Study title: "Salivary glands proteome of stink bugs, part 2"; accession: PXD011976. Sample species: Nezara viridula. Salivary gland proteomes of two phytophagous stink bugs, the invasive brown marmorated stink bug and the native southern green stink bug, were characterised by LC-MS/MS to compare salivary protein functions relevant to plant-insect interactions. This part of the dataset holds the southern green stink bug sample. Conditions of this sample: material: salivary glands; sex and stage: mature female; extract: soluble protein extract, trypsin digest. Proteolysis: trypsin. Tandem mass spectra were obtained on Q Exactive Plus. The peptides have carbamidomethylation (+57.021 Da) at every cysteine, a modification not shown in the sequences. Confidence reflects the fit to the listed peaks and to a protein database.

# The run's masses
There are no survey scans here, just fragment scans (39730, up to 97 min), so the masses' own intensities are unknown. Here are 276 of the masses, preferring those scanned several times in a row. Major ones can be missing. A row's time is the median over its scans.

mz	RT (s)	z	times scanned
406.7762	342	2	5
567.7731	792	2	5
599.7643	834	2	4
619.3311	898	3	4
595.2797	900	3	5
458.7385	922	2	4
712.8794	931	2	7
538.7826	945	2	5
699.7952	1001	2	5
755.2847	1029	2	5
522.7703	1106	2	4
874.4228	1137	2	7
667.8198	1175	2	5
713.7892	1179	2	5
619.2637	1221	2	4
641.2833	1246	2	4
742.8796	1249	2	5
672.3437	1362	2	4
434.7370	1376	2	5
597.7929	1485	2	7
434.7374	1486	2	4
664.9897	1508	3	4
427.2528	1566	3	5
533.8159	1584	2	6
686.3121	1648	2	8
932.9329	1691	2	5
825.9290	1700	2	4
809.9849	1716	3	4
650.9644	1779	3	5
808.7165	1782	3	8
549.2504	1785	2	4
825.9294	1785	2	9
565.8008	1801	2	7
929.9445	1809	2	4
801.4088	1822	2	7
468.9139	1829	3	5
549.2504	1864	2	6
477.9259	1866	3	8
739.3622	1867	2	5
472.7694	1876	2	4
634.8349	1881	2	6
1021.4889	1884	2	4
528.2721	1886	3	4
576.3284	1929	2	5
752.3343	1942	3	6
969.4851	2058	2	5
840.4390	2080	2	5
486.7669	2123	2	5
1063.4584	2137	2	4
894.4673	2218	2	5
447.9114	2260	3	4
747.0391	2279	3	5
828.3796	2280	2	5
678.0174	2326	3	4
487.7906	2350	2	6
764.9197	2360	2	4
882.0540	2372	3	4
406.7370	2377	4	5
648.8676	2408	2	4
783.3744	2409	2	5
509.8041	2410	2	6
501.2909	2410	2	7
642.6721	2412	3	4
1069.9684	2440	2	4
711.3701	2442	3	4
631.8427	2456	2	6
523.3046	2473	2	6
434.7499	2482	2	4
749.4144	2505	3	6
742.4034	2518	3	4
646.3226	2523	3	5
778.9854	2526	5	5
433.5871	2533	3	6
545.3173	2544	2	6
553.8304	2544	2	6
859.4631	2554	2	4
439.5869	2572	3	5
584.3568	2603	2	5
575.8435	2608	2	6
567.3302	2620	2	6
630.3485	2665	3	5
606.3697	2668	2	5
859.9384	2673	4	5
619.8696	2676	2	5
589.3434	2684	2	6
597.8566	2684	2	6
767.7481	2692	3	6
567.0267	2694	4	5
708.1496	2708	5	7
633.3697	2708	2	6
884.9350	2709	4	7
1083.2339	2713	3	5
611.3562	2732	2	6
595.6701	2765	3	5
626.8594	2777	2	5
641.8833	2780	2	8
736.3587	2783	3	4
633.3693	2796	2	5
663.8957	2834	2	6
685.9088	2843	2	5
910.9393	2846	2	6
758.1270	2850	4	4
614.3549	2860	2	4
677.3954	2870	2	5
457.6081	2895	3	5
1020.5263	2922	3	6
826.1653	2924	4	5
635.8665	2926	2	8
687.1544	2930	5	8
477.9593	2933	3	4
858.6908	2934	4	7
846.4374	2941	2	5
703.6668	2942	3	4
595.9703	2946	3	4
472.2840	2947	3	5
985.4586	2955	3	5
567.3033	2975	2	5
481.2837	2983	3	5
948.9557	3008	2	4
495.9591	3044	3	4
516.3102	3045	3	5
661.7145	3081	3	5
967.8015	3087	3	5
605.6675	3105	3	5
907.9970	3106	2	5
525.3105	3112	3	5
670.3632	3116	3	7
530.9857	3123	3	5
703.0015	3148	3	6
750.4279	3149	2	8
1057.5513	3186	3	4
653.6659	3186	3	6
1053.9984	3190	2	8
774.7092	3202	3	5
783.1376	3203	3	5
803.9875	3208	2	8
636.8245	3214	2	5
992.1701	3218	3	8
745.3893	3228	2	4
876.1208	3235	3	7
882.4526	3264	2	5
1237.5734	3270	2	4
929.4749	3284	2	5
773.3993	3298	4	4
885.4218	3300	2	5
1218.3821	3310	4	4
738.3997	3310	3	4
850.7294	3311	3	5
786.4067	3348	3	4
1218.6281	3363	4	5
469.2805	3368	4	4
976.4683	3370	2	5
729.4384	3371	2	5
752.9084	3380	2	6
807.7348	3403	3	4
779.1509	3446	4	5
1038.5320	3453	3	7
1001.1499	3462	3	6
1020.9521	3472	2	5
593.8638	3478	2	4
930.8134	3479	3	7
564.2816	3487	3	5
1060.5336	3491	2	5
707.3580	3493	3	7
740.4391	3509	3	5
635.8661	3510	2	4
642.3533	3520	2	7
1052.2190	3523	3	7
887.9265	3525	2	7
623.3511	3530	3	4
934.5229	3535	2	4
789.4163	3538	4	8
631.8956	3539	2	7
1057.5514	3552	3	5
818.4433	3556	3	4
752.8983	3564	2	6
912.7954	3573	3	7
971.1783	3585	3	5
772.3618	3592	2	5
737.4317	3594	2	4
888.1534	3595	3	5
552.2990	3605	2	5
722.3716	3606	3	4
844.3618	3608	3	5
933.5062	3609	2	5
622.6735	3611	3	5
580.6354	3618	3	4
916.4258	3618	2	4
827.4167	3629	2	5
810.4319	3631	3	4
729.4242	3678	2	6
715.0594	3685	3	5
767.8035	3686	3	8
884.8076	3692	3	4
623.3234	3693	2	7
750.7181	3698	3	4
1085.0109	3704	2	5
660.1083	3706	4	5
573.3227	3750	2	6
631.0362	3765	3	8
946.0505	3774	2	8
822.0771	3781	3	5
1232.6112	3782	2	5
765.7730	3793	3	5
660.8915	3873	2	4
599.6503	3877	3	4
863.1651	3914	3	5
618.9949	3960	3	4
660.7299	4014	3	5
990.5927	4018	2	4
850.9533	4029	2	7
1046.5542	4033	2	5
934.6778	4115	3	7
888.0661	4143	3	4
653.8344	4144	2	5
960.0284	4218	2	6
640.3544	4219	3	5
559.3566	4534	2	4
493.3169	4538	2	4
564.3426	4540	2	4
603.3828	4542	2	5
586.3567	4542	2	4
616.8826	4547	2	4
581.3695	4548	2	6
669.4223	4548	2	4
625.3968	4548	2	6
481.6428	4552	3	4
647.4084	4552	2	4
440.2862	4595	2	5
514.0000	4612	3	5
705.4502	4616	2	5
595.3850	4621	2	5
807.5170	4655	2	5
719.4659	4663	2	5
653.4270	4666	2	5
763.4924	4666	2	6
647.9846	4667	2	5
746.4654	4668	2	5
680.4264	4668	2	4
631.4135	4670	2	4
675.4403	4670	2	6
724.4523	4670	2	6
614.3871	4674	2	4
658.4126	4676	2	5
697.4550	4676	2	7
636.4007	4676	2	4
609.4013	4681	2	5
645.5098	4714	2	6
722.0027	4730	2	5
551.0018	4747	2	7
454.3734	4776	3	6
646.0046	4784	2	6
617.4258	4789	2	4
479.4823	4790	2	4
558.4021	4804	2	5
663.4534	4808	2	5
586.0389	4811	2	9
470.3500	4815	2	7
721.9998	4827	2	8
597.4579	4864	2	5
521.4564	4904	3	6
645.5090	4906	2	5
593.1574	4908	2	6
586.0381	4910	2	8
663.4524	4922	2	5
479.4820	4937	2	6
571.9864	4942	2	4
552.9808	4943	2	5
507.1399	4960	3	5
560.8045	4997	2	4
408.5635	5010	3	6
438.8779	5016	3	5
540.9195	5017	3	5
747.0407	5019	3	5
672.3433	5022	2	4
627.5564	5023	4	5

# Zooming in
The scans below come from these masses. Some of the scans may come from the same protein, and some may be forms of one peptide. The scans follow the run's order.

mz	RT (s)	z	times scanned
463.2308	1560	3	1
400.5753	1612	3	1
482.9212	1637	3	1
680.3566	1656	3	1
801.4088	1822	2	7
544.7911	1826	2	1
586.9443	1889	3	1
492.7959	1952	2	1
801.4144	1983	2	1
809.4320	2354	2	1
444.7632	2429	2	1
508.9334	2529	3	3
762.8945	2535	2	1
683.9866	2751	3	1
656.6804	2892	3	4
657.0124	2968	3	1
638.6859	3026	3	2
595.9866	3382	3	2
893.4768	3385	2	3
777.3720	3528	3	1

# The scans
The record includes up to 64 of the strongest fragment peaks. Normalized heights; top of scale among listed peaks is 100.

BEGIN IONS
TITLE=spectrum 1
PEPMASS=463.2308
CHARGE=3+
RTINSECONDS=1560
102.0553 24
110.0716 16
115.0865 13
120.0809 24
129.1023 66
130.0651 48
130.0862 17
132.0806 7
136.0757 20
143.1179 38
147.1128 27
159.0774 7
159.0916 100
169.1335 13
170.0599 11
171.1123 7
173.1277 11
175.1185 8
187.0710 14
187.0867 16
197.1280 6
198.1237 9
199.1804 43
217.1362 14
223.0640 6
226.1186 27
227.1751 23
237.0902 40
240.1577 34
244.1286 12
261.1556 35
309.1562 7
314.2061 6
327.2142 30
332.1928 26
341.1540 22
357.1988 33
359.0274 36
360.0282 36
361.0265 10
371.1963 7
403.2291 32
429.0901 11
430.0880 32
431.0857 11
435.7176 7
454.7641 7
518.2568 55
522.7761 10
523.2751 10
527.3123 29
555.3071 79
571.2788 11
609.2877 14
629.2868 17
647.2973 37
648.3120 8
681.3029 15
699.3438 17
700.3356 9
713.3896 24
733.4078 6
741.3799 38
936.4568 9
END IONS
Best hit: GIRPMWEDAANK
Chance of being right: 99%
Source protein: eIF-4F 25 kDa subunit (NEZAVI_LOCUS10797, A0A9P0HHI8)
Assigned peaks: 102.0553 [Imm-E]; 129.1023 [y1-H2O]; 130.0862 [y1-NH3]; 143.1179 [a2]; 147.1128 [y1]; 159.0774 [internal DA-CO]; 159.0916 [Imm-W]; 171.1123 [b2]; 187.0710 [internal DA]; 244.1286 [y2-NH3]; 261.1556 [y2]; 327.2142 [b3]; 332.1928 [y3]; 371.1963 [b6^2]; 403.2291 [y4]; 435.7176 [b7^2]; 518.2568 [y5]; 527.3123 [a5]; 555.3071 [b5]; 571.2788 [internal RPMW]; 609.2877 [y10^2]; 629.2868 [y6-H2O]; 647.2973 [y6]; 713.3896 [a6]; 741.3799 [b6]

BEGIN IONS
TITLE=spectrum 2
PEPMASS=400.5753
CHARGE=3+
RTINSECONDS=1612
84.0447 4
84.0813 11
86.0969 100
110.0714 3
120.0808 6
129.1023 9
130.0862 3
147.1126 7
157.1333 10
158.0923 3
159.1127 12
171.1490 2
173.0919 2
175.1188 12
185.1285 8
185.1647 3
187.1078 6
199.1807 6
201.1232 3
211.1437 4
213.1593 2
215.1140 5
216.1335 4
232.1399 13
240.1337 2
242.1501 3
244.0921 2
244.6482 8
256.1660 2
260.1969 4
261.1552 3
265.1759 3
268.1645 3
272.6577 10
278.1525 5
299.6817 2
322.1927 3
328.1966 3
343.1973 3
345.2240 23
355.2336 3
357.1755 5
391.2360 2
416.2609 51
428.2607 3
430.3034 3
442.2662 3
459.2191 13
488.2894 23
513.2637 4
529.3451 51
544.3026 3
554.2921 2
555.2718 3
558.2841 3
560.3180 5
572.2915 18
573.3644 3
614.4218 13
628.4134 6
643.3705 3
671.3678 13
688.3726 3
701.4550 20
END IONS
Best hit: SKQDIVLAIGR
Chance of being right: 99%
Source protein: eIF-4F 25 kDa subunit (NEZAVI_LOCUS10797, A0A9P0HHI8)
Assigned peaks: 84.0447 [Imm-Q-NH3]; 84.0813 [Imm-K-NH3]; 86.0969 [Imm-L/I]; 157.1333 [internal LA-CO]; 158.0923 [y1-NH3]; 175.1188 [y1]; 185.1285 [internal LA]; 185.1647 [internal IV-CO]; 213.1593 [internal IV]; 215.1140 [y2-NH3]; 216.1335 [b2]; 232.1399 [y2]; 242.1501 [internal AIG]; 244.0921 [internal QD]; 265.1759 [y5^2]; 328.1966 [y3-NH3]; 345.2240 [y3]; 355.2336 [internal LAIG]; 357.1755 [internal QDI]; 416.2609 [y4]; 459.2191 [b4]; 529.3451 [y5]; 554.2921 [b5-H2O]; 555.2718 [b5-NH3]; 628.4134 [y6]; 671.3678 [b6]

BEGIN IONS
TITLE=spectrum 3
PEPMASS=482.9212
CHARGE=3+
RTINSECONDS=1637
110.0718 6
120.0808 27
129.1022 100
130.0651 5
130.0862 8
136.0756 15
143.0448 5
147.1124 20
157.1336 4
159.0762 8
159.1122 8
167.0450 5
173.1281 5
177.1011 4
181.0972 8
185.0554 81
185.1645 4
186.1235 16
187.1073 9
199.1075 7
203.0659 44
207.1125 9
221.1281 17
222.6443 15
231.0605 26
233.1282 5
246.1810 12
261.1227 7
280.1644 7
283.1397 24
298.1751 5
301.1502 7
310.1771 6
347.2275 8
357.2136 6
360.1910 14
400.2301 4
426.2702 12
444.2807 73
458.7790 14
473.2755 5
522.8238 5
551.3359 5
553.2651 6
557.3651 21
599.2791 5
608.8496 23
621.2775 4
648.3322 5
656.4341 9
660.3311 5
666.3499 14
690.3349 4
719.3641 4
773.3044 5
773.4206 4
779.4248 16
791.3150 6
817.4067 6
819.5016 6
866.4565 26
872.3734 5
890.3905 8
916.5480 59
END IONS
Best hit: DDN(+0.98)GKPYVLPTVK
Chance of being right: 99%
Source protein: Aspartate aminotransferase (NEZAVI_LOCUS2797, A0A9P0E144)
Assigned peaks: 129.1022 [y1-H2O]; 130.0862 [y1-NH3]; 136.0756 [Imm-Y]; 147.1124 [y1]; 181.0972 [internal PT-H2O]; 186.1235 [internal GK]; 199.1075 [internal PT]; 203.0659 [a2]; 222.6443 [y4^2]; 231.0605 [b2]; 233.1282 [internal PY-CO]; 246.1810 [y2]; 261.1227 [internal PY]; 280.1644 [internal PTV-H2O]; 298.1751 [internal PTV]; 301.1502 [internal N(+0.98)GK]; 347.2275 [y3]; 360.1910 [internal PYV]; 426.2702 [y4-H2O]; 444.2807 [y4]; 458.7790 [y8^2]; 473.2755 [internal PYVL]; 522.8238 [y9^2]; 551.3359 [y10^2]; 557.3651 [y5]; 608.8496 [y11^2]; 656.4341 [y6]; 773.3044 [b7-H2O]; 791.3150 [b7]; 819.5016 [y7]; 872.3734 [b8-H2O]; 890.3905 [b8]; 916.5480 [y8]

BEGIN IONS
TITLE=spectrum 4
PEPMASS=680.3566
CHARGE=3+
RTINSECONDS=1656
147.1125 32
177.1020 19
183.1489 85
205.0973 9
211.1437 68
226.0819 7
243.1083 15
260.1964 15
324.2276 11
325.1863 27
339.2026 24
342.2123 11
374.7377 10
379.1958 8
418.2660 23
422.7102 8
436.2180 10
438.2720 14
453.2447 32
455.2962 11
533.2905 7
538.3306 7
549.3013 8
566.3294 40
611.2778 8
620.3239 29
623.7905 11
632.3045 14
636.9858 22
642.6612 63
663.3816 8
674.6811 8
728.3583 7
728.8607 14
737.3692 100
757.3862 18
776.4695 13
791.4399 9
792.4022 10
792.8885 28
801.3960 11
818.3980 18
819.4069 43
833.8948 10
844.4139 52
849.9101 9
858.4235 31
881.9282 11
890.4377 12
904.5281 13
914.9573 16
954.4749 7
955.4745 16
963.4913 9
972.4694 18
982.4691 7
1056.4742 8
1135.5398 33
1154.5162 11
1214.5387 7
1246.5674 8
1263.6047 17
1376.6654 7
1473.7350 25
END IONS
Best hit: LPLNQPIQYQSHSDSAIK
Chance of being right: 99%
Source protein: eIF-4F 25 kDa subunit (NEZAVI_LOCUS10797, A0A9P0HHI8)
Assigned peaks: 147.1125 [y1]; 183.1489 [a2]; 211.1437 [b2]; 243.1083 [internal NQ]; 260.1964 [y2]; 324.2276 [b3]; 325.1863 [internal PLN]; 339.2026 [internal QPI]; 379.1958 [y7^2]; 418.2660 [y4]; 422.7102 [y8^2]; 438.2720 [b4]; 453.2447 [internal PLNQ]; 533.2905 [y5]; 538.3306 [a5]; 549.3013 [b5-NH3]; 566.3294 [b5]; 620.3239 [y6]; 623.7905 [y11-NH3^2]; 632.3045 [y11^2]; 642.6612 [y17^3]; 663.3816 [b6]; 674.6811 [precursor-NH3^3]; 728.3583 [y13-H2O^2]; 728.8607 [y13-NH3^2]; 737.3692 [y13^2]; 757.3862 [y7]; 776.4695 [b7]; 792.4022 [y14-H2O^2]; 792.8885 [y14-NH3^2]; 801.3960 [y14^2]; 844.4139 [y8]; 849.9101 [y15-NH3^2]; 858.4235 [y15^2]; 881.9282 [b16-NH3^2]; 890.4377 [b16^2]; 904.5281 [b8]; 914.9573 [y16^2]; 954.4749 [y9-H2O]; 963.4913 [y17^2]; 972.4694 [y9]; 1135.5398 [y10]; 1246.5674 [y11-NH3]; 1263.6047 [y11]; 1376.6654 [y12]; 1473.7350 [y13]

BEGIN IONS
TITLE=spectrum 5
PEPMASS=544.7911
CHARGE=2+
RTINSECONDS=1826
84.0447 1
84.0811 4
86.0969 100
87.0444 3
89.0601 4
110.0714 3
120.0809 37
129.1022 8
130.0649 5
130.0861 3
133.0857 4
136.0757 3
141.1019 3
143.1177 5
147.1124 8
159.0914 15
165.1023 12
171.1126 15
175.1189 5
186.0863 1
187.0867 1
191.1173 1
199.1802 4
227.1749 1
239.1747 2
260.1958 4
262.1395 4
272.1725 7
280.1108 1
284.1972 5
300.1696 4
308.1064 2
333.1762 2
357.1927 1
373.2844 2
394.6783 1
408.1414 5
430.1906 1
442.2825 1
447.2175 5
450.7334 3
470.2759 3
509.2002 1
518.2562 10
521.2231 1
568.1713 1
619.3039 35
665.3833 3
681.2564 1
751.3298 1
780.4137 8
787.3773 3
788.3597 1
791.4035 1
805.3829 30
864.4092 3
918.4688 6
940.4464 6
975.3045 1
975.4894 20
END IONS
Best hit: IGLWTANADK
Chance of being right: 99%
Source protein: eIF-4F 25 kDa subunit (NEZAVI_LOCUS10797, A0A9P0HHI8)
Assigned peaks: 84.0811 [Imm-K-NH3]; 86.0969 [Imm-L/I]; 129.1022 [y1-H2O]; 130.0861 [y1-NH3]; 143.1177 [a2]; 147.1124 [y1]; 159.0914 [Imm-W]; 171.1126 [b2]; 186.0863 [internal AN]; 262.1395 [y2]; 284.1972 [b3]; 300.1696 [internal LW]; 333.1762 [y3]; 357.1927 [internal GLW]; 394.6783 [y7-NH3^2]; 430.1906 [y4-NH3]; 442.2825 [a4]; 447.2175 [y4]; 450.7334 [y8-H2O^2]; 470.2759 [b4]; 518.2562 [y5]; 619.3039 [y6]; 787.3773 [y7-H2O]; 788.3597 [y7-NH3]; 805.3829 [y7]; 918.4688 [y8]; 975.4894 [y9]

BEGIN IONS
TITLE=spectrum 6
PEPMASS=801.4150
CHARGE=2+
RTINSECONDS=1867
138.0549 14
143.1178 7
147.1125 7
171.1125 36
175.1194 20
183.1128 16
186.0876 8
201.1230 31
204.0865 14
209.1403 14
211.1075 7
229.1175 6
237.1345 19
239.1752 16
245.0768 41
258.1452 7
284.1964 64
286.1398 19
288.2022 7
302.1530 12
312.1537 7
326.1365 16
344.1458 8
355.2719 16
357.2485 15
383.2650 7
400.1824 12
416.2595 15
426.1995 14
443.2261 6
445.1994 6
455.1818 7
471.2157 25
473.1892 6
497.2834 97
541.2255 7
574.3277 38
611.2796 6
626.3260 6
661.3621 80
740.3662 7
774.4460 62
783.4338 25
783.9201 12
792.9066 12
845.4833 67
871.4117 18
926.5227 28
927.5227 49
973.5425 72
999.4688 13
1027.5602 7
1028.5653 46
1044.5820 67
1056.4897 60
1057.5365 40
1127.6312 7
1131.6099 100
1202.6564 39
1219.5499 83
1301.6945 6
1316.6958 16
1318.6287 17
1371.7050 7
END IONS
Best hit: N(+0.98)GLNASAQALSGTGALR
Chance of being right: 95%
Source protein: Aspartate aminotransferase (NEZAVI_LOCUS2797, A0A9P0E144)
Assigned peaks: 143.1178 [internal GL-CO]; 171.1125 [internal GL]; 175.1194 [y1]; 183.1128 [internal LS-H2O]; 186.0876 [internal NA]; 201.1230 [internal LS]; 258.1452 [a3]; 286.1398 [b3]; 288.2022 [y2]; 400.1824 [b4]; 416.2595 [y4]; 443.2261 [a5]; 471.2157 [b5]; 541.2255 [b6-NH3]; 574.3277 [y6]; 611.2796 [b7-H2O]; 661.3621 [y7]; 774.4460 [y8]; 792.9066 [precursor-NH3^2]; 845.4833 [y9]; 973.5425 [y10]; 1027.5602 [y11-NH3]; 1044.5820 [y11]; 1131.6099 [y12]; 1202.6564 [y13]; 1316.6958 [y14]

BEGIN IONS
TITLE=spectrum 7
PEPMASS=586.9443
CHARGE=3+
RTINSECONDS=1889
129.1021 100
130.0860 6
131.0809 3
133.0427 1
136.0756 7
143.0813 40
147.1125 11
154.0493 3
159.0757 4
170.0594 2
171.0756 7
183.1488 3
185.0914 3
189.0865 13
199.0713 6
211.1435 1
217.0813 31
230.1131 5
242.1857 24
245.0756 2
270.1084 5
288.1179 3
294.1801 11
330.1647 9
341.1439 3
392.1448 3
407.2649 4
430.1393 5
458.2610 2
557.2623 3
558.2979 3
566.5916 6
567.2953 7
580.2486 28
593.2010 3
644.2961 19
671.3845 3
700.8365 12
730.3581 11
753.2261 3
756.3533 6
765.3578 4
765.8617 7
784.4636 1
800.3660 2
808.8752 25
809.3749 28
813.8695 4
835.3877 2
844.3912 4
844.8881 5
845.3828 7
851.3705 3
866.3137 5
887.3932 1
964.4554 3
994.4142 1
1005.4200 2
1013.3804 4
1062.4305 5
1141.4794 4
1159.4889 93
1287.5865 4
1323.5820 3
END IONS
Best hit: AASELKPGCDYCLFK
Chance of being right: 99%
Source protein: eIF-4F 25 kDa subunit (NEZAVI_LOCUS10797, A0A9P0HHI8)
Assigned peaks: 129.1021 [y1-H2O]; 130.0860 [y1-NH3]; 131.0809 [internal AS-CO]; 133.0427 [Imm-C(cam)]; 136.0756 [Imm-Y]; 143.0813 [b2]; 147.1125 [y1]; 159.0757 [internal AS]; 189.0865 [internal SE-CO]; 199.0713 [internal SE-H2O]; 217.0813 [internal SE]; 230.1131 [b3]; 242.1857 [internal LK]; 270.1084 [internal ASE-H2O]; 288.1179 [internal ASE]; 294.1801 [y2]; 330.1647 [internal SEL]; 341.1439 [b4-H2O]; 407.2649 [y3]; 430.1393 [internal PGCD]; 458.2610 [internal SELK]; 567.2953 [y4]; 580.2486 [y9^2]; 593.2010 [internal PGCDY]; 644.2961 [y10^2]; 700.8365 [y11^2]; 730.3581 [y5]; 756.3533 [y12-H2O^2]; 765.3578 [y12^2]; 765.8617 [y12^2 13C]; 800.3660 [y13-NH3^2]; 808.8752 [y13^2]; 809.3749 [y13^2 13C]; 835.3877 [y14-H2O^2]; 844.3912 [y14^2]; 844.8881 [y14^2 13C]; 845.3828 [y6]; 1005.4200 [y7]; 1062.4305 [y8]; 1141.4794 [y9-H2O]; 1159.4889 [y9]; 1287.5865 [y10]

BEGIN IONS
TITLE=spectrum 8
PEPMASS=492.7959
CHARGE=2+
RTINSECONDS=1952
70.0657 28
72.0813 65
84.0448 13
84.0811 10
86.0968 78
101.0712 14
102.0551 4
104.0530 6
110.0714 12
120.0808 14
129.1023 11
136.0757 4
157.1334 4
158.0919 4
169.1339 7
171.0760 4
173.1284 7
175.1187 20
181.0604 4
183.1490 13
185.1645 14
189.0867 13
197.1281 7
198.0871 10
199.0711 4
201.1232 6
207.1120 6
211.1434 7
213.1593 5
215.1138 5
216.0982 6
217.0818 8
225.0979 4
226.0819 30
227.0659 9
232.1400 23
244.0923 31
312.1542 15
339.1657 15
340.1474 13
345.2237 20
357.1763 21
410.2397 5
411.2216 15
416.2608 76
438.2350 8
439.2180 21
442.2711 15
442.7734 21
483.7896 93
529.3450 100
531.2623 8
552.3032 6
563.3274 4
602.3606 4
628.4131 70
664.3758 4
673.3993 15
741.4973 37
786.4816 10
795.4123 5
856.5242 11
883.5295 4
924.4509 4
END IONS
Relative to scan 2, this peptide measures about 215.13 Da lighter. Recurring here: scan 2's y1, y2, y3, y4, y5 and y6. Shifted by that mass: that scan's b4 to 244.0923 (b2 here).
Best hit: QDIVLAIGR
Chance of being right: 99%
Source protein: eIF-4F 25 kDa subunit (NEZAVI_LOCUS10797, A0A9P0HHI8)
Assigned peaks: 72.0813 [Imm-V]; 84.0448 [Imm-Q-NH3]; 86.0968 [Imm-L/I]; 101.0712 [a1]; 158.0919 [y1-NH3]; 175.1187 [y1]; 185.1645 [internal IV-CO]; 213.1593 [internal IV]; 215.1138 [y2-NH3]; 216.0982 [a2]; 226.0819 [b2-H2O]; 227.0659 [b2-NH3]; 232.1400 [y2]; 244.0923 [b2]; 339.1657 [b3-H2O]; 340.1474 [b3-NH3]; 345.2237 [y3]; 357.1763 [b3]; 416.2608 [y4]; 438.2350 [b4-H2O]; 439.2180 [b4-NH3]; 483.7896 [precursor-H2O^2]; 529.3450 [y5]; 552.3032 [b5-NH3]; 628.4131 [y6]; 741.4973 [y7]; 856.5242 [y8]

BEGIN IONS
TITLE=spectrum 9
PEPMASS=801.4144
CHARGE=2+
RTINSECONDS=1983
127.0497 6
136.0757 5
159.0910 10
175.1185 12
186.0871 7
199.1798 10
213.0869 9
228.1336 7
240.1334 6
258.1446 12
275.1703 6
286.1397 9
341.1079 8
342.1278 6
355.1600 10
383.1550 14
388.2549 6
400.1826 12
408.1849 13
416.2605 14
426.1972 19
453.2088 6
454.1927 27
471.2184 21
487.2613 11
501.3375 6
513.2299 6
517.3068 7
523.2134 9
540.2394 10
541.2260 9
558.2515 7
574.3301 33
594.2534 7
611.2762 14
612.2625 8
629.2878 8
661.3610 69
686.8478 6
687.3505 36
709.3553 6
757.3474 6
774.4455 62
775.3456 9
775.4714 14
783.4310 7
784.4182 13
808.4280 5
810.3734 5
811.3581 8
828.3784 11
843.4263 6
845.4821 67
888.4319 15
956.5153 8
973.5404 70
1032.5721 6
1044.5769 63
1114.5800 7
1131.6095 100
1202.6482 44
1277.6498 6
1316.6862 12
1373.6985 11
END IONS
Same precursor as scan 6, but 2 min later. The peaks in common include scan 6's y7, y8, y9, y10, y11, y12, y13 and y14.
Best hit: N(+0.98)GLNASAQALSGTGALR
Chance of being right: 90%
Source protein: Aspartate aminotransferase (NEZAVI_LOCUS2797, A0A9P0E144)
Assigned peaks: 175.1185 [y1]; 186.0871 [internal NA]; 228.1336 [internal LN]; 258.1446 [a3]; 286.1397 [b3]; 383.1550 [b4-NH3]; 400.1826 [b4]; 416.2605 [y4]; 453.2088 [b5-H2O]; 454.1927 [b5-NH3]; 471.2184 [b5]; 517.3068 [y5]; 540.2394 [b6-H2O]; 541.2260 [b6-NH3]; 558.2515 [b6]; 574.3301 [y6]; 611.2762 [b7-H2O]; 612.2625 [b7-NH3]; 629.2878 [b7]; 661.3610 [y7]; 757.3474 [b8]; 774.4455 [y8]; 810.3734 [b9-H2O]; 811.3581 [b9-NH3]; 828.3784 [b9]; 845.4821 [y9]; 956.5153 [y10-NH3]; 973.5404 [y10]; 1044.5769 [y11]; 1114.5800 [y12-NH3]; 1131.6095 [y12]; 1202.6482 [y13]; 1316.6862 [y14]

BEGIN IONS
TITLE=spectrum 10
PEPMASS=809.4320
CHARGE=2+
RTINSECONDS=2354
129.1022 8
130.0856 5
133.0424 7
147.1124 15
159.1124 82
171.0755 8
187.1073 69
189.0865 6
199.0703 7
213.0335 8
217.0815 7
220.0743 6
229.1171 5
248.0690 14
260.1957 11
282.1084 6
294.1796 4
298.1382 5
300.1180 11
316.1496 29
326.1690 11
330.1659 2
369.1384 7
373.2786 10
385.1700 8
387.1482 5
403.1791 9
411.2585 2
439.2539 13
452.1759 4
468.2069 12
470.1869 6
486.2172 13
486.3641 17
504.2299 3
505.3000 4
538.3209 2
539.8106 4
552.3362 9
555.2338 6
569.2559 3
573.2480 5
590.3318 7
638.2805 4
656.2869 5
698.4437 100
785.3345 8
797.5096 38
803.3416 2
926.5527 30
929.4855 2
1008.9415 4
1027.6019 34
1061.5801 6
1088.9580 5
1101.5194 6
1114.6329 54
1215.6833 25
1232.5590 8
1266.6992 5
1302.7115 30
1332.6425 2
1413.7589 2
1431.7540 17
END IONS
Best hit: SVESTSTEVPDLLIK
Chance of being right: 99%
Source protein: eIF-4F 25 kDa subunit (NEZAVI_LOCUS10797, A0A9P0HHI8)
Assigned peaks: 129.1022 [y1-H2O]; 130.0856 [y1-NH3]; 147.1124 [y1]; 159.1124 [a2]; 171.0755 [internal ST-H2O]; 187.1073 [b2]; 189.0865 [internal ST]; 199.0703 [internal ES-H2O]; 217.0815 [internal ES]; 229.1171 [internal VE]; 260.1957 [y2]; 298.1382 [b3-H2O]; 316.1496 [b3]; 326.1690 [internal EVP]; 330.1659 [internal TEV]; 373.2786 [y3]; 385.1700 [b4-H2O]; 403.1791 [b4]; 439.2539 [internal PDLL]; 486.2172 [b5-H2O]; 486.3641 [y4]; 504.2299 [b5]; 505.3000 [y9-H2O^2]; 552.3362 [internal PDLLI]; 573.2480 [b6-H2O]; 698.4437 [y6]; 797.5096 [y7]; 803.3416 [b8-H2O]; 926.5527 [y8]; 1027.6019 [y9]; 1114.6329 [y10]; 1215.6833 [y11]; 1302.7115 [y12]; 1431.7540 [y13]

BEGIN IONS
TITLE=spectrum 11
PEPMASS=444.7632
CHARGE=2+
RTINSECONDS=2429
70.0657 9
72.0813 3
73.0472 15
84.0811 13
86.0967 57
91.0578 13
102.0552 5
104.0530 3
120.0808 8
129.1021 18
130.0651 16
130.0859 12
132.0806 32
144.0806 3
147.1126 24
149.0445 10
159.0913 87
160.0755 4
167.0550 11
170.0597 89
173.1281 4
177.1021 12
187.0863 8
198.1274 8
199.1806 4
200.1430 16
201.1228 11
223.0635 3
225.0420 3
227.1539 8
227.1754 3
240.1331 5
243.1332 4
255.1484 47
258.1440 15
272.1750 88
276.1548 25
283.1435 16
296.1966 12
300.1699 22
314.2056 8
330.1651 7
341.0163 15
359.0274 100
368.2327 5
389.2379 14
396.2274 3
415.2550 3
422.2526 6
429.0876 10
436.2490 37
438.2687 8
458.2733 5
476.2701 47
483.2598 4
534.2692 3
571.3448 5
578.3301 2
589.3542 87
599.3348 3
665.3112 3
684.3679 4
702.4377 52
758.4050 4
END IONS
Best hit: WLISLEK
Chance of being right: 99%
Source protein: eIF-4F 25 kDa subunit (NEZAVI_LOCUS10797, A0A9P0HHI8)
Assigned peaks: 84.0811 [Imm-K-NH3]; 86.0967 [Imm-L/I]; 102.0552 [Imm-E]; 129.1021 [y1-H2O]; 130.0859 [y1-NH3]; 147.1126 [y1]; 159.0913 [Imm-W]; 173.1281 [internal IS-CO]; 199.1806 [internal LI-CO]; 201.1228 [internal IS]; 227.1754 [internal LI]; 243.1332 [internal LE]; 258.1440 [y2-H2O]; 272.1750 [a2]; 276.1548 [y2]; 296.1966 [internal LIS-H2O]; 300.1699 [b2]; 314.2056 [internal LIS]; 330.1651 [internal SLE]; 389.2379 [y3]; 436.2490 [precursor-NH3^2]; 476.2701 [y4]; 571.3448 [y5-H2O]; 589.3542 [y5]; 702.4377 [y6]

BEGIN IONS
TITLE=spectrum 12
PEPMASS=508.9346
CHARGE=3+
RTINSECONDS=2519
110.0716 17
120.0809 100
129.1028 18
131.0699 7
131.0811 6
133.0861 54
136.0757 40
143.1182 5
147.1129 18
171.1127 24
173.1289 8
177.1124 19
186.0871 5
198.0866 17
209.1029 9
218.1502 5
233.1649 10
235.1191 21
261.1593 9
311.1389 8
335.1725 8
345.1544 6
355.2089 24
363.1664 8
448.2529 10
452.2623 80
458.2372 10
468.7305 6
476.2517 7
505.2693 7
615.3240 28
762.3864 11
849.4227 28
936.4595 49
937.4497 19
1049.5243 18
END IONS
Best hit: LGSAFLSSFYPHAK
Chance of being right: 99%
Source protein: Aspartate aminotransferase (NEZAVI_LOCUS2797, A0A9P0E144)
Assigned peaks: 110.0716 [Imm-H]; 120.0809 [Imm-F]; 129.1028 [y1-H2O]; 136.0757 [Imm-Y]; 143.1182 [a2]; 147.1129 [y1]; 171.1127 [b2]; 209.1029 [internal HA]; 218.1502 [y2]; 233.1649 [internal FL-CO]; 235.1191 [internal PH]; 261.1593 [internal FL]; 311.1389 [internal FY]; 355.2089 [y3]; 363.1664 [internal GSAF]; 448.2529 [a5]; 452.2623 [y4]; 458.2372 [b5-H2O]; 468.7305 [y8^2]; 476.2517 [b5]; 615.3240 [y5]; 762.3864 [y6]; 849.4227 [y7]; 936.4595 [y8]

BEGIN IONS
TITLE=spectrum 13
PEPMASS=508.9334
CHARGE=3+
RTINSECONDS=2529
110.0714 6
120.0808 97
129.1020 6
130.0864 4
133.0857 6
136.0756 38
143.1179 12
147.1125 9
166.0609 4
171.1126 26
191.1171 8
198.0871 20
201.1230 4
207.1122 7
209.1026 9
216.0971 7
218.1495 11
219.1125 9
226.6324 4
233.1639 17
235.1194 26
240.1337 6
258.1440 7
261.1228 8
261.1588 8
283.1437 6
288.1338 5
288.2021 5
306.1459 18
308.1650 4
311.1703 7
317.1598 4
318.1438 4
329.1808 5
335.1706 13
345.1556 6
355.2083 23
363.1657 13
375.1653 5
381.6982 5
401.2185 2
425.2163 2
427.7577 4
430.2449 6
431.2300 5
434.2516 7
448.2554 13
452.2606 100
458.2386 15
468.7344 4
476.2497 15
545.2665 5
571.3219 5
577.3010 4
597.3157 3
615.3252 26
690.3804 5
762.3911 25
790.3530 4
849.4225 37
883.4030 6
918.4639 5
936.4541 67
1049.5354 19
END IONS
Same precursor as scan 12 and at about the same time. The peaks in common include scan 12's y2, y3, y4, y5, y6, y7, y8 and y8^2.
Best hit: LGSAFLSSFYPHAK
Chance of being right: 99%
Source protein: Aspartate aminotransferase (NEZAVI_LOCUS2797, A0A9P0E144)
Assigned peaks: 110.0714 [Imm-H]; 120.0808 [Imm-F]; 129.1020 [y1-H2O]; 130.0864 [y1-NH3]; 136.0756 [Imm-Y]; 143.1179 [a2]; 147.1125 [y1]; 171.1126 [b2]; 191.1171 [internal AF-CO]; 198.0871 [internal GSA-H2O]; 201.1230 [y2-NH3]; 209.1026 [internal HA]; 216.0971 [internal GSA]; 218.1495 [y2]; 219.1125 [internal AF]; 226.6324 [y4^2]; 233.1639 [internal FL-CO]; 235.1194 [internal PH]; 240.1337 [b3-H2O]; 258.1440 [b3]; 261.1228 [internal YP]; 261.1588 [internal FL]; 288.1338 [internal SAF-H2O]; 306.1459 [internal SAF]; 308.1650 [y5^2]; 311.1703 [b4-H2O]; 329.1808 [b4]; 355.2083 [y3]; 363.1657 [internal GSAF]; 381.6982 [y6^2]; 425.2163 [y7^2]; 434.2516 [y4-H2O]; 448.2554 [a5]; 452.2606 [y4]; 458.2386 [b5-H2O]; 468.7344 [y8^2]; 476.2497 [b5]; 571.3219 [b6-H2O]; 615.3252 [y5]; 762.3911 [y6]; 849.4225 [y7]; 936.4541 [y8]; 1049.5354 [y9]

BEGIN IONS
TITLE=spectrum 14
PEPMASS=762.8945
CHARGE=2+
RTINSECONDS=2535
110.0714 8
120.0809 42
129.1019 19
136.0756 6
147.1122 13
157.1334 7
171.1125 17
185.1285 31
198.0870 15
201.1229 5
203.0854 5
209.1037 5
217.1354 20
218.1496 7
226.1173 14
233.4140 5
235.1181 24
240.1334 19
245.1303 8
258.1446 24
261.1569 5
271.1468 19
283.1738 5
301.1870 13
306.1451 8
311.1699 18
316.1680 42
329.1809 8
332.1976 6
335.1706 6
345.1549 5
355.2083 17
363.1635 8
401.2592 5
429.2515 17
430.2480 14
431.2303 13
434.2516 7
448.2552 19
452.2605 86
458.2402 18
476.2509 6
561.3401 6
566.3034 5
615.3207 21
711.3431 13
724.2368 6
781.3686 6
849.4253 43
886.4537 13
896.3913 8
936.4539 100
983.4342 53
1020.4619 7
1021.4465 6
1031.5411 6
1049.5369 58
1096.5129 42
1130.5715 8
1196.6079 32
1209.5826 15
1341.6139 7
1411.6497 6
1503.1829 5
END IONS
The same neutral mass as scan 13, at another charge and at about the same time. Recurring here: scan 13's y1, y2, y3, y4, y5, y7, y8 and y9.
Best hit: LGSAFLSSFYPHAK
Chance of being right: 99%
Source protein: Aspartate aminotransferase (NEZAVI_LOCUS2797, A0A9P0E144)
Assigned peaks: 110.0714 [Imm-H]; 120.0809 [Imm-F]; 129.1019 [y1-H2O]; 136.0756 [Imm-Y]; 147.1122 [y1]; 171.1125 [b2]; 201.1229 [y2-NH3]; 209.1037 [internal HA]; 218.1496 [y2]; 235.1181 [internal PH]; 240.1334 [b3-H2O]; 258.1446 [b3]; 261.1569 [internal FL]; 301.1870 [a4]; 306.1451 [internal SAF]; 311.1699 [b4-H2O]; 329.1809 [b4]; 332.1976 [internal AFL]; 355.2083 [y3]; 363.1635 [internal GSAF]; 434.2516 [y4-H2O]; 448.2552 [a5]; 452.2605 [y4]; 458.2402 [b5-H2O]; 476.2509 [b5]; 615.3207 [y5]; 849.4253 [y7]; 936.4539 [y8]; 1049.5369 [y9]; 1196.6079 [y10]

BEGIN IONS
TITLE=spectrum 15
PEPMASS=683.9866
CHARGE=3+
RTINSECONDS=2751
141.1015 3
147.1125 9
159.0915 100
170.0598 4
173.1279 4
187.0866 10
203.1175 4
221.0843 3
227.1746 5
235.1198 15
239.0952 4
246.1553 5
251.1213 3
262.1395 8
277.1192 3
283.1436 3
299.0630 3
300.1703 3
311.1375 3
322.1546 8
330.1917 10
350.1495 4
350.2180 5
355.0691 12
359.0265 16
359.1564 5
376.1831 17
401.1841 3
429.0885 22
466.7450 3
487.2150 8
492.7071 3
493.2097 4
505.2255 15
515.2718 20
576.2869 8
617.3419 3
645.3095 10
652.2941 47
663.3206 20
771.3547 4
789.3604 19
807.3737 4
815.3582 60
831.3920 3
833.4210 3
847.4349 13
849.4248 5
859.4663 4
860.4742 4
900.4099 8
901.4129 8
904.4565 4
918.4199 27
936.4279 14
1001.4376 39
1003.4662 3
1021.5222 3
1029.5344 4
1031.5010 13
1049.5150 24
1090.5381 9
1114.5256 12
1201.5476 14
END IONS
Best hit: HPLNNSWSLWYFENDK
Chance of being right: 99%
Source protein: eIF-4F 25 kDa subunit (NEZAVI_LOCUS10797, A0A9P0HHI8)
Assigned peaks: 147.1125 [y1]; 159.0915 [Imm-W]; 235.1198 [b2]; 262.1395 [y2]; 277.1192 [internal FE]; 283.1436 [internal YF-CO]; 300.1703 [internal LW]; 311.1375 [internal YF]; 322.1546 [internal WY-CO]; 330.1917 [b3-H2O]; 350.1495 [internal WY]; 359.1564 [y3-NH3]; 376.1831 [y3]; 487.2150 [y4-H2O]; 492.7071 [y7-NH3^2]; 505.2255 [y4]; 576.2869 [b5]; 645.3095 [b6-H2O]; 652.2941 [y5]; 663.3206 [b6]; 815.3582 [y6]; 831.3920 [b7-H2O]; 918.4199 [b8-H2O]; 936.4279 [b8]; 1001.4376 [y7]; 1021.5222 [a9]; 1031.5010 [b9-H2O]; 1049.5150 [b9]; 1114.5256 [y8]; 1201.5476 [y9]

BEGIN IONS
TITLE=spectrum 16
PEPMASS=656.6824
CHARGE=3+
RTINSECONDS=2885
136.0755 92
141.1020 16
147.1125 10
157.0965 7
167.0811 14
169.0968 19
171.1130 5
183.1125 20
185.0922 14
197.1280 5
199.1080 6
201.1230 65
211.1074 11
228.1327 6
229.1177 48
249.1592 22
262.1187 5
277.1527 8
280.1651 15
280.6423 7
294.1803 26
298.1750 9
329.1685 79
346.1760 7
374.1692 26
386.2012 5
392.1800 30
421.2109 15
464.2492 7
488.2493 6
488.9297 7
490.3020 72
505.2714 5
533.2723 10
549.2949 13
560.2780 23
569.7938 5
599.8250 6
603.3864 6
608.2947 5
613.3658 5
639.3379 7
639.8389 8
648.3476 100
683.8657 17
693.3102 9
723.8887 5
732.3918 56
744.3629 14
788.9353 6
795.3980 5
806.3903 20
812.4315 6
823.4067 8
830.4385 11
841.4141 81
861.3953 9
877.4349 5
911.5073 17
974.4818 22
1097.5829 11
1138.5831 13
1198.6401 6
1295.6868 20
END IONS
Best hit: EVYLPAPTWGNHIPVFK
Chance of being right: 99%
Source protein: Aspartate aminotransferase (NEZAVI_LOCUS2797, A0A9P0E144)
Assigned peaks: 136.0755 [Imm-Y]; 141.1020 [internal PA-CO]; 147.1125 [y1]; 169.0968 [internal PA]; 171.1130 [internal PT-CO]; 197.1280 [y3^2]; 199.1080 [internal PT]; 201.1230 [a2]; 211.1074 [b2-H2O]; 229.1177 [b2]; 277.1527 [y2-NH3]; 294.1803 [y2]; 374.1692 [b3-H2O]; 392.1800 [b3]; 490.3020 [y4]; 549.2949 [y9^2]; 599.8250 [y10^2]; 603.3864 [y5]; 639.3379 [y11-H2O^2]; 639.8389 [y11-NH3^2]; 648.3476 [y11^2]; 683.8657 [y12^2]; 693.3102 [internal PTWGNH]; 732.3918 [y13^2]; 788.9353 [y14^2]; 911.5073 [y8]; 1097.5829 [y9]; 1198.6401 [y10]; 1295.6868 [y11]

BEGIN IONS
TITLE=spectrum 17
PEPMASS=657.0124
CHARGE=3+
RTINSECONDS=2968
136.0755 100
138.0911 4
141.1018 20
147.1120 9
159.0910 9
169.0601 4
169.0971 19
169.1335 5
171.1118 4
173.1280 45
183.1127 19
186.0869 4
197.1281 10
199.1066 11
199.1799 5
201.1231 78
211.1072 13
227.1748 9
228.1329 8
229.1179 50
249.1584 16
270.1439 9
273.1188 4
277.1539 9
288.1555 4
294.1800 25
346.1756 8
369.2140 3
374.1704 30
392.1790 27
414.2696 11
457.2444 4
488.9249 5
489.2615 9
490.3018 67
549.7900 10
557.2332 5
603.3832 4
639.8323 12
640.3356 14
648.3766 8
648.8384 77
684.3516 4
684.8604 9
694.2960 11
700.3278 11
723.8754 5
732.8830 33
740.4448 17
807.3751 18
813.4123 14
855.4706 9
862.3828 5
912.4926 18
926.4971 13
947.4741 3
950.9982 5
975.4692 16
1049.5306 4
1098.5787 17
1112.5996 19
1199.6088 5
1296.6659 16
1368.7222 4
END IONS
Relative to scan 16, the neutral mass is about 0.99 Da heavier. The peaks in common include scan 16's b2, b3, y1, y2, y3^2, y4 and y5. Moved by the same mass, divided by the ion's charge: scan 16's y8 to 912.4926, y9 to 1098.5787, y9^2 to 549.7900, y10 to 1199.6088, y11 to 1296.6659.
Best hit: EVYLPAPTWGN(+0.98)HIPVFK
Chance of being right: 99%
Source protein: Aspartate aminotransferase (NEZAVI_LOCUS2797, A0A9P0E144)
Assigned peaks: 136.0755 [Imm-Y]; 141.1018 [internal PA-CO]; 147.1120 [y1]; 159.0910 [Imm-W]; 169.0971 [internal PA]; 171.1118 [internal PT-CO]; 197.1281 [y3^2]; 199.1066 [internal PT]; 201.1231 [a2]; 211.1072 [b2-H2O]; 229.1179 [b2]; 270.1439 [internal APT]; 277.1539 [y2-NH3]; 294.1800 [y2]; 374.1704 [b3-H2O]; 392.1790 [b3]; 490.3018 [y4]; 549.7900 [y9^2]; 557.2332 [internal PTWGN(+0.98)]; 603.3832 [y5]; 639.8323 [y11-H2O^2]; 640.3356 [y11-H2O^2 13C]; 648.8384 [y11^2]; 684.3516 [y12^2]; 694.2960 [internal PTWGN(+0.98)H]; 723.8754 [y13-H2O^2]; 732.8830 [y13^2]; 740.4448 [y6]; 855.4706 [y7]; 912.4926 [y8]; 1098.5787 [y9]; 1199.6088 [y10]; 1296.6659 [y11]

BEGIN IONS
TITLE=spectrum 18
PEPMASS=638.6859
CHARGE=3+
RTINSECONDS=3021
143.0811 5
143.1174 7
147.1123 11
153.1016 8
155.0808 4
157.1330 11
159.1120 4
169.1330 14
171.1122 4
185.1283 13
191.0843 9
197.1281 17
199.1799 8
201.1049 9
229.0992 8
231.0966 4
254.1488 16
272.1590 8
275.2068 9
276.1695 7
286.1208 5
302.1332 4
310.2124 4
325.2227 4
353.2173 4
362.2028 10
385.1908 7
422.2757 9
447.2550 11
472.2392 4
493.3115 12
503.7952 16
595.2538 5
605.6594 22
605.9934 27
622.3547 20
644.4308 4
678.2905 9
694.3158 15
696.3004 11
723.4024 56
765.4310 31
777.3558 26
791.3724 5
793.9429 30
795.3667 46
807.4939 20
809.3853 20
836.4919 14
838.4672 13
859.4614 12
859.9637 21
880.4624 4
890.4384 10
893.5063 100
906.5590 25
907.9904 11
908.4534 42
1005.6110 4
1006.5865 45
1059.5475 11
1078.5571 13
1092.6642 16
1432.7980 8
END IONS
Best hit: VPMGPPDTILGITEAFKK
Chance of being right: 99%
Source protein: Aspartate aminotransferase (NEZAVI_LOCUS2797, A0A9P0E144)
Assigned peaks: 143.1174 [internal LG-CO]; 147.1123 [y1]; 155.0808 [internal GP]; 169.1330 [a2]; 171.1122 [internal LG]; 197.1281 [b2]; 201.1049 [internal PM-CO]; 229.0992 [internal PM]; 231.0966 [internal TE]; 254.1488 [internal GIT-H2O]; 272.1590 [internal GIT]; 275.2068 [y2]; 276.1695 [internal FK]; 286.1208 [internal PMG]; 302.1332 [internal TEA]; 362.2028 [y6^2]; 385.1908 [b4]; 422.2757 [y3]; 447.2550 [y8^2]; 493.3115 [y4]; 503.7952 [y9^2]; 595.2538 [internal PMGPPD]; 605.6594 [y17^3]; 605.9934 [y17^3 13C]; 622.3547 [y5]; 694.3158 [b7]; 723.4024 [y6]; 765.4310 [y14^2]; 777.3558 [b8-H2O]; 793.9429 [y15^2]; 795.3667 [b8]; 836.4919 [y7]; 859.4614 [y16^2]; 859.9637 [y16^2 13C]; 880.4624 [a9]; 890.4384 [b9-H2O]; 893.5063 [y8]; 907.9904 [y17^2]; 908.4534 [b9]; 1006.5865 [y9]; 1078.5571 [b11]; 1432.7980 [y13]

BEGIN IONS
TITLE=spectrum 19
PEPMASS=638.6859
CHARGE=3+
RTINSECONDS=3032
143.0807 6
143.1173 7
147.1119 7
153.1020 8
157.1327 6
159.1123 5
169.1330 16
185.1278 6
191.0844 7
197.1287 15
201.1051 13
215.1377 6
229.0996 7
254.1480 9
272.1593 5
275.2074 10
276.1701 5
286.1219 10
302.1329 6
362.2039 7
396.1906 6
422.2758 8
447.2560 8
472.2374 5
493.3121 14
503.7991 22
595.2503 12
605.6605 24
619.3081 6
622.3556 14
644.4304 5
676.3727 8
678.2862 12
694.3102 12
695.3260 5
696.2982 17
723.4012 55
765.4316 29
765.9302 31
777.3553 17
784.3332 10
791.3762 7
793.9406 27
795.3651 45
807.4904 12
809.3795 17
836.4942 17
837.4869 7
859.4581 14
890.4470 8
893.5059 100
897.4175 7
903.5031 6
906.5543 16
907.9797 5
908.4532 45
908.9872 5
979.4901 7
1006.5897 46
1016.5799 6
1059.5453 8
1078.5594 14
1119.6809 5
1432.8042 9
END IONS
Same precursor as scan 18 and at about the same time. Shared peaks include that scan's y9, y9^2, y13, y14^2, y15^2, y16^2, y17^2 and y17^3.
Best hit: VPMGPPDTILGITEAFKK
Chance of being right: 99%
Source protein: Aspartate aminotransferase (NEZAVI_LOCUS2797, A0A9P0E144)
Assigned peaks: 147.1119 [y1]; 169.1330 [a2]; 197.1287 [b2]; 201.1051 [internal PM-CO]; 215.1377 [internal TI]; 229.0996 [internal PM]; 254.1480 [internal GIT-H2O]; 272.1593 [internal GIT]; 275.2074 [y2]; 276.1701 [internal FK]; 286.1219 [internal PMG]; 302.1329 [internal TEA]; 362.2039 [y6^2]; 422.2758 [y3]; 447.2560 [y8^2]; 493.3121 [y4]; 503.7991 [y9^2]; 595.2503 [internal PMGPPD]; 605.6605 [y17^3]; 622.3556 [y5]; 723.4012 [y6]; 765.4316 [y14^2]; 765.9302 [y14^2 13C]; 777.3553 [b8-H2O]; 793.9406 [y15^2]; 795.3651 [b8]; 836.4942 [y7]; 859.4581 [y16^2]; 890.4470 [b9-H2O]; 893.5059 [y8]; 907.9797 [y17^2]; 908.4532 [b9]; 1006.5897 [y9]; 1078.5594 [b11]; 1119.6809 [y10]; 1432.8042 [y13]

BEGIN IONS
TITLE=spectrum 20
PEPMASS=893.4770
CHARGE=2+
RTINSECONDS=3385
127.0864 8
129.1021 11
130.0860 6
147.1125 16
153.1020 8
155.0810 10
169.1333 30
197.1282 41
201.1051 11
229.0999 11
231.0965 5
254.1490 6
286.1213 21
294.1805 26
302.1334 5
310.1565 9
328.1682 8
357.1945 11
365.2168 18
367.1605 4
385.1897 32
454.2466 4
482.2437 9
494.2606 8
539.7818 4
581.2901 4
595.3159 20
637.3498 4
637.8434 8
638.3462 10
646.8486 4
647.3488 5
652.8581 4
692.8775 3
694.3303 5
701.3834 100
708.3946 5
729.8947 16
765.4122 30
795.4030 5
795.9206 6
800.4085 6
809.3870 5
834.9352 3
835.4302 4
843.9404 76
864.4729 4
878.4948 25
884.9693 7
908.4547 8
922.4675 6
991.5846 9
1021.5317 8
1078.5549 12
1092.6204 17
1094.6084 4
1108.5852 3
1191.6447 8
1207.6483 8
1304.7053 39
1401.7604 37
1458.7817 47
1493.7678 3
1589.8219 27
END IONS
Relative to scan 18, this peptide measures about 128.10 Da lighter. Shared peaks include that scan's b2, b4, b9, b11 and y1. Shifted by that mass: scan 18's y3 to 294.1805 (y2 here), y4 to 365.2168 (y3 here), y5 to 494.2606 (y4 here), y7 to 708.3946 (y6 here), y8 to 765.4122 (y7 here).
Best hit: VPMGPPDTILGITEAFK
Chance of being right: 99%
Source protein: Aspartate aminotransferase (NEZAVI_LOCUS2797, A0A9P0E144)
Assigned peaks: 127.0864 [internal GP-CO]; 129.1021 [y1-H2O]; 130.0860 [y1-NH3]; 147.1125 [y1]; 155.0810 [internal GP]; 169.1333 [a2]; 197.1282 [b2]; 201.1051 [internal PM-CO]; 229.0999 [internal PM]; 231.0965 [internal TE]; 286.1213 [internal PMG]; 294.1805 [y2]; 302.1334 [internal TEA]; 310.1565 [b3-H2O]; 328.1682 [b3]; 357.1945 [a4]; 365.2168 [y3]; 367.1605 [internal GPPD]; 385.1897 [b4]; 454.2466 [a5]; 482.2437 [b5]; 494.2606 [y4]; 637.3498 [internal PPDTIL]; 652.8581 [y12^2]; 692.8775 [y13-NH3^2]; 701.3834 [y13^2]; 708.3946 [y6]; 729.8947 [y14^2]; 765.4122 [y7]; 834.9352 [y16-H2O^2]; 835.4302 [y16-NH3^2]; 843.9404 [y16^2]; 878.4948 [y8]; 884.9693 [precursor-NH3^2]; 908.4547 [b9]; 991.5846 [y9]; 1021.5317 [b10]; 1078.5549 [b11]; 1092.6204 [y10]; 1191.6447 [b12]; 1207.6483 [y11]; 1304.7053 [y12]; 1401.7604 [y13]; 1458.7817 [y14]; 1589.8219 [y15]

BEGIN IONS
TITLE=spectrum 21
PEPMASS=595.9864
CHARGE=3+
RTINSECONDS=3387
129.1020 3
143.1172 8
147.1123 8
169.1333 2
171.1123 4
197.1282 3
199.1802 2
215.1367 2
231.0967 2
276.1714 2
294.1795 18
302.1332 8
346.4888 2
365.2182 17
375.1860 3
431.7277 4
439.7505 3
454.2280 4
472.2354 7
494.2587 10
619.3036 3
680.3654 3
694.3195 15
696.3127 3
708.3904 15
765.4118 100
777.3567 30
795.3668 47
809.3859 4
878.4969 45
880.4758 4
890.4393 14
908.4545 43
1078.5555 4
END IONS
Same neutral mass as scan 20, in a different charge state and at about the same time. Recurring here: scan 20's b11, y1, y2, y3, y4, y6, y7 and y8.
Best hit: VPMGPPDTILGITEAFK
Chance of being right: 99%
Source protein: Aspartate aminotransferase (NEZAVI_LOCUS2797, A0A9P0E144)
Assigned peaks: 129.1020 [y1-H2O]; 143.1172 [internal LG-CO]; 147.1123 [y1]; 169.1333 [a2]; 171.1123 [internal LG]; 197.1282 [b2]; 215.1367 [internal TI]; 231.0967 [internal TE]; 276.1714 [y2-H2O]; 294.1795 [y2]; 302.1332 [internal TEA]; 365.2182 [y3]; 439.7505 [y8^2]; 494.2587 [y4]; 694.3195 [b7]; 708.3904 [y6]; 765.4118 [y7]; 777.3567 [b8-H2O]; 795.3668 [b8]; 878.4969 [y8]; 890.4393 [b9-H2O]; 908.4545 [b9]; 1078.5555 [b11]

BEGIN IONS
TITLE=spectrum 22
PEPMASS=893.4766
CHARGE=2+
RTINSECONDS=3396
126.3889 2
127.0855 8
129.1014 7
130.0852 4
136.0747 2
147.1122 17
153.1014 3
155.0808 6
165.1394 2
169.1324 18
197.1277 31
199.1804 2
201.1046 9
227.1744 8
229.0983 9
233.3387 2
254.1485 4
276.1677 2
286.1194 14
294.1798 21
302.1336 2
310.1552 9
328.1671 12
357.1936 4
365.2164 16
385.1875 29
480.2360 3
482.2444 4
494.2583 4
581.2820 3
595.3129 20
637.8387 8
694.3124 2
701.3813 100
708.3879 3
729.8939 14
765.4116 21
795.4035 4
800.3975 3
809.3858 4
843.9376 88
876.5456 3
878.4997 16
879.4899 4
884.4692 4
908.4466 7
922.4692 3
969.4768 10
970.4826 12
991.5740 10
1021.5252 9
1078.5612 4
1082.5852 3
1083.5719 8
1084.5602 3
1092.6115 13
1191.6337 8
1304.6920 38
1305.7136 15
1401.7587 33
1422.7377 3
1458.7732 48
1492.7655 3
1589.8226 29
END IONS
Same precursor as scan 20 and at about the same time. The peaks in common include scan 20's y10, y12, y13, y13^2, y14, y14^2, y15 and y16^2.
Best hit: VPMGPPDTILGITEAFK
Chance of being right: 99%
Source protein: Aspartate aminotransferase (NEZAVI_LOCUS2797, A0A9P0E144)
Assigned peaks: 127.0855 [internal GP-CO]; 129.1014 [y1-H2O]; 130.0852 [y1-NH3]; 147.1122 [y1]; 155.0808 [internal GP]; 169.1324 [a2]; 197.1277 [b2]; 199.1804 [internal IL-CO]; 201.1046 [internal PM-CO]; 227.1744 [internal IL]; 229.0983 [internal PM]; 276.1677 [y2-H2O]; 286.1194 [internal PMG]; 294.1798 [y2]; 302.1336 [internal TEA]; 310.1552 [b3-H2O]; 328.1671 [b3]; 357.1936 [a4]; 365.2164 [y3]; 385.1875 [b4]; 482.2444 [b5]; 494.2583 [y4]; 595.3129 [y5]; 694.3124 [b7]; 701.3813 [y13^2]; 708.3879 [y6]; 729.8939 [y14^2]; 765.4116 [y7]; 795.4035 [y15^2]; 843.9376 [y16^2]; 878.4997 [y8]; 884.4692 [precursor-H2O^2]; 908.4466 [b9]; 991.5740 [y9]; 1021.5252 [b10]; 1078.5612 [b11]; 1092.6115 [y10]; 1191.6337 [b12]; 1304.6920 [y12]; 1401.7587 [y13]; 1458.7732 [y14]; 1492.7655 [b15]; 1589.8226 [y15]

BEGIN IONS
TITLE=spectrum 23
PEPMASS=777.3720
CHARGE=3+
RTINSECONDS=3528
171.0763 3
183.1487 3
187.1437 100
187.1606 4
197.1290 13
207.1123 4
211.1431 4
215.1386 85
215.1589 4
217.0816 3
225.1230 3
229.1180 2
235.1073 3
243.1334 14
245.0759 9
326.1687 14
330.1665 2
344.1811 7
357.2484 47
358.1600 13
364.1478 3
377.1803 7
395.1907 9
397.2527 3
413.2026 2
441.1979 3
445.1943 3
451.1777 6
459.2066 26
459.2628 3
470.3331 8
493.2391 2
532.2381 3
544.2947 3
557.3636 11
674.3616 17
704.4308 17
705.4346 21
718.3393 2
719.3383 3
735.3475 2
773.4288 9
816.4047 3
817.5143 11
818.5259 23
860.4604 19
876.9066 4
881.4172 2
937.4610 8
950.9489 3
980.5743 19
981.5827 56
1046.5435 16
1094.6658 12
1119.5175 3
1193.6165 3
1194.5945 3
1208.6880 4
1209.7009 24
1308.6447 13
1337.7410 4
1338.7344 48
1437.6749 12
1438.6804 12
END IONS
Best hit: EITSFDTVEDFWSVYNHIK
Chance of being right: 99%
Source protein: eIF-4F 25 kDa subunit (NEZAVI_LOCUS10797, A0A9P0HHI8)
Assigned peaks: 215.1386 [a2]; 225.1230 [b2-H2O]; 243.1334 [b2]; 326.1687 [b3-H2O]; 330.1665 [internal TVE]; 344.1811 [b3]; 364.1478 [internal FDT]; 377.1803 [internal VYN]; 397.2527 [y3]; 413.2026 [b4-H2O]; 445.1943 [internal DTVE]; 674.3616 [y5]; 719.3383 [y11^2]; 773.4288 [y6]; 860.4604 [y7]; 876.9066 [y14^2]; 1046.5435 [y8]; 1193.6165 [y9]; 1308.6447 [y10]; 1437.6749 [y11]; 1438.6804 [y11 13C]
Likely also present: TLEDIYLFSLPIK (2+), giving 357.2484 [y3]; 459.2066 [b4]; 470.3331 [y4]; 557.3636 [y5]; 704.4308 [y6]; 817.5143 [y7]; 980.5743 [y8]; 1208.6880 [y10]; 1337.7410 [y11]

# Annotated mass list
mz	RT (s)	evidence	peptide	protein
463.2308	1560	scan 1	GIRPMWEDAANK	eIF-4F 25 kDa subunit (A0A9P0HHI8)
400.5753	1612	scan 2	SKQDIVLAIGR	eIF-4F 25 kDa subunit (A0A9P0HHI8)
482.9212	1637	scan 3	DDN(+0.98)GKPYVLPTVK	Aspartate aminotransferase (A0A9P0E144)
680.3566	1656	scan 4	LPLNQPIQYQSHSDSAIK	eIF-4F 25 kDa subunit (A0A9P0HHI8)
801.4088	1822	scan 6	N(+0.98)GLNASAQALSGTGALR	Aspartate aminotransferase (A0A9P0E144)
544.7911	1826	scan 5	IGLWTANADK	eIF-4F 25 kDa subunit (A0A9P0HHI8)
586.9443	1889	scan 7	AASELKPGCDYCLFK	eIF-4F 25 kDa subunit (A0A9P0HHI8)
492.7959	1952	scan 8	QDIVLAIGR	eIF-4F 25 kDa subunit (A0A9P0HHI8)
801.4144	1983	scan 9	N(+0.98)GLNASAQALSGTGALR	Aspartate aminotransferase (A0A9P0E144)
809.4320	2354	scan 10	SVESTSTEVPDLLIK	eIF-4F 25 kDa subunit (A0A9P0HHI8)
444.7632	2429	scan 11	WLISLEK	eIF-4F 25 kDa subunit (A0A9P0HHI8)
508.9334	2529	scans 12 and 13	LGSAFLSSFYPHAK	Aspartate aminotransferase (A0A9P0E144)
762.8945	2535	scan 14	LGSAFLSSFYPHAK	Aspartate aminotransferase (A0A9P0E144)
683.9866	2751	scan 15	HPLNNSWSLWYFENDK	eIF-4F 25 kDa subunit (A0A9P0HHI8)
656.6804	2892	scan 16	EVYLPAPTWGNHIPVFK	Aspartate aminotransferase (A0A9P0E144)
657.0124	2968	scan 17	EVYLPAPTWGN(+0.98)HIPVFK	Aspartate aminotransferase (A0A9P0E144)
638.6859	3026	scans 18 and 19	VPMGPPDTILGITEAFKK	Aspartate aminotransferase (A0A9P0E144)
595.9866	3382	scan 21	VPMGPPDTILGITEAFK	Aspartate aminotransferase (A0A9P0E144)
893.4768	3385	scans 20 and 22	VPMGPPDTILGITEAFK	Aspartate aminotransferase (A0A9P0E144)
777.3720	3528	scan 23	EITSFDTVEDFWSVYNHIK	eIF-4F 25 kDa subunit (A0A9P0HHI8)

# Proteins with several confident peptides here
- Scans 1, 2, 4, 5, 7, 8, 10, 11, 15 and 23: 10 peptides of eIF-4F 25 kDa subunit (NEZAVI_LOCUS10797, A0A9P0HHI8). These scans cover residues 15-45, 55-88, 90-101, 106-112, 156-176 and 184-201 of its 212 residues.
- Scans 3, 6, 9, 12, 13, 14, 16, 17, 18, 19, 20, 21 and 22: 6 peptides of Aspartate aminotransferase (NEZAVI_LOCUS2797, A0A9P0E144). These scans cover residues 32-49, 65-77 and 119-166 of its 426 residues.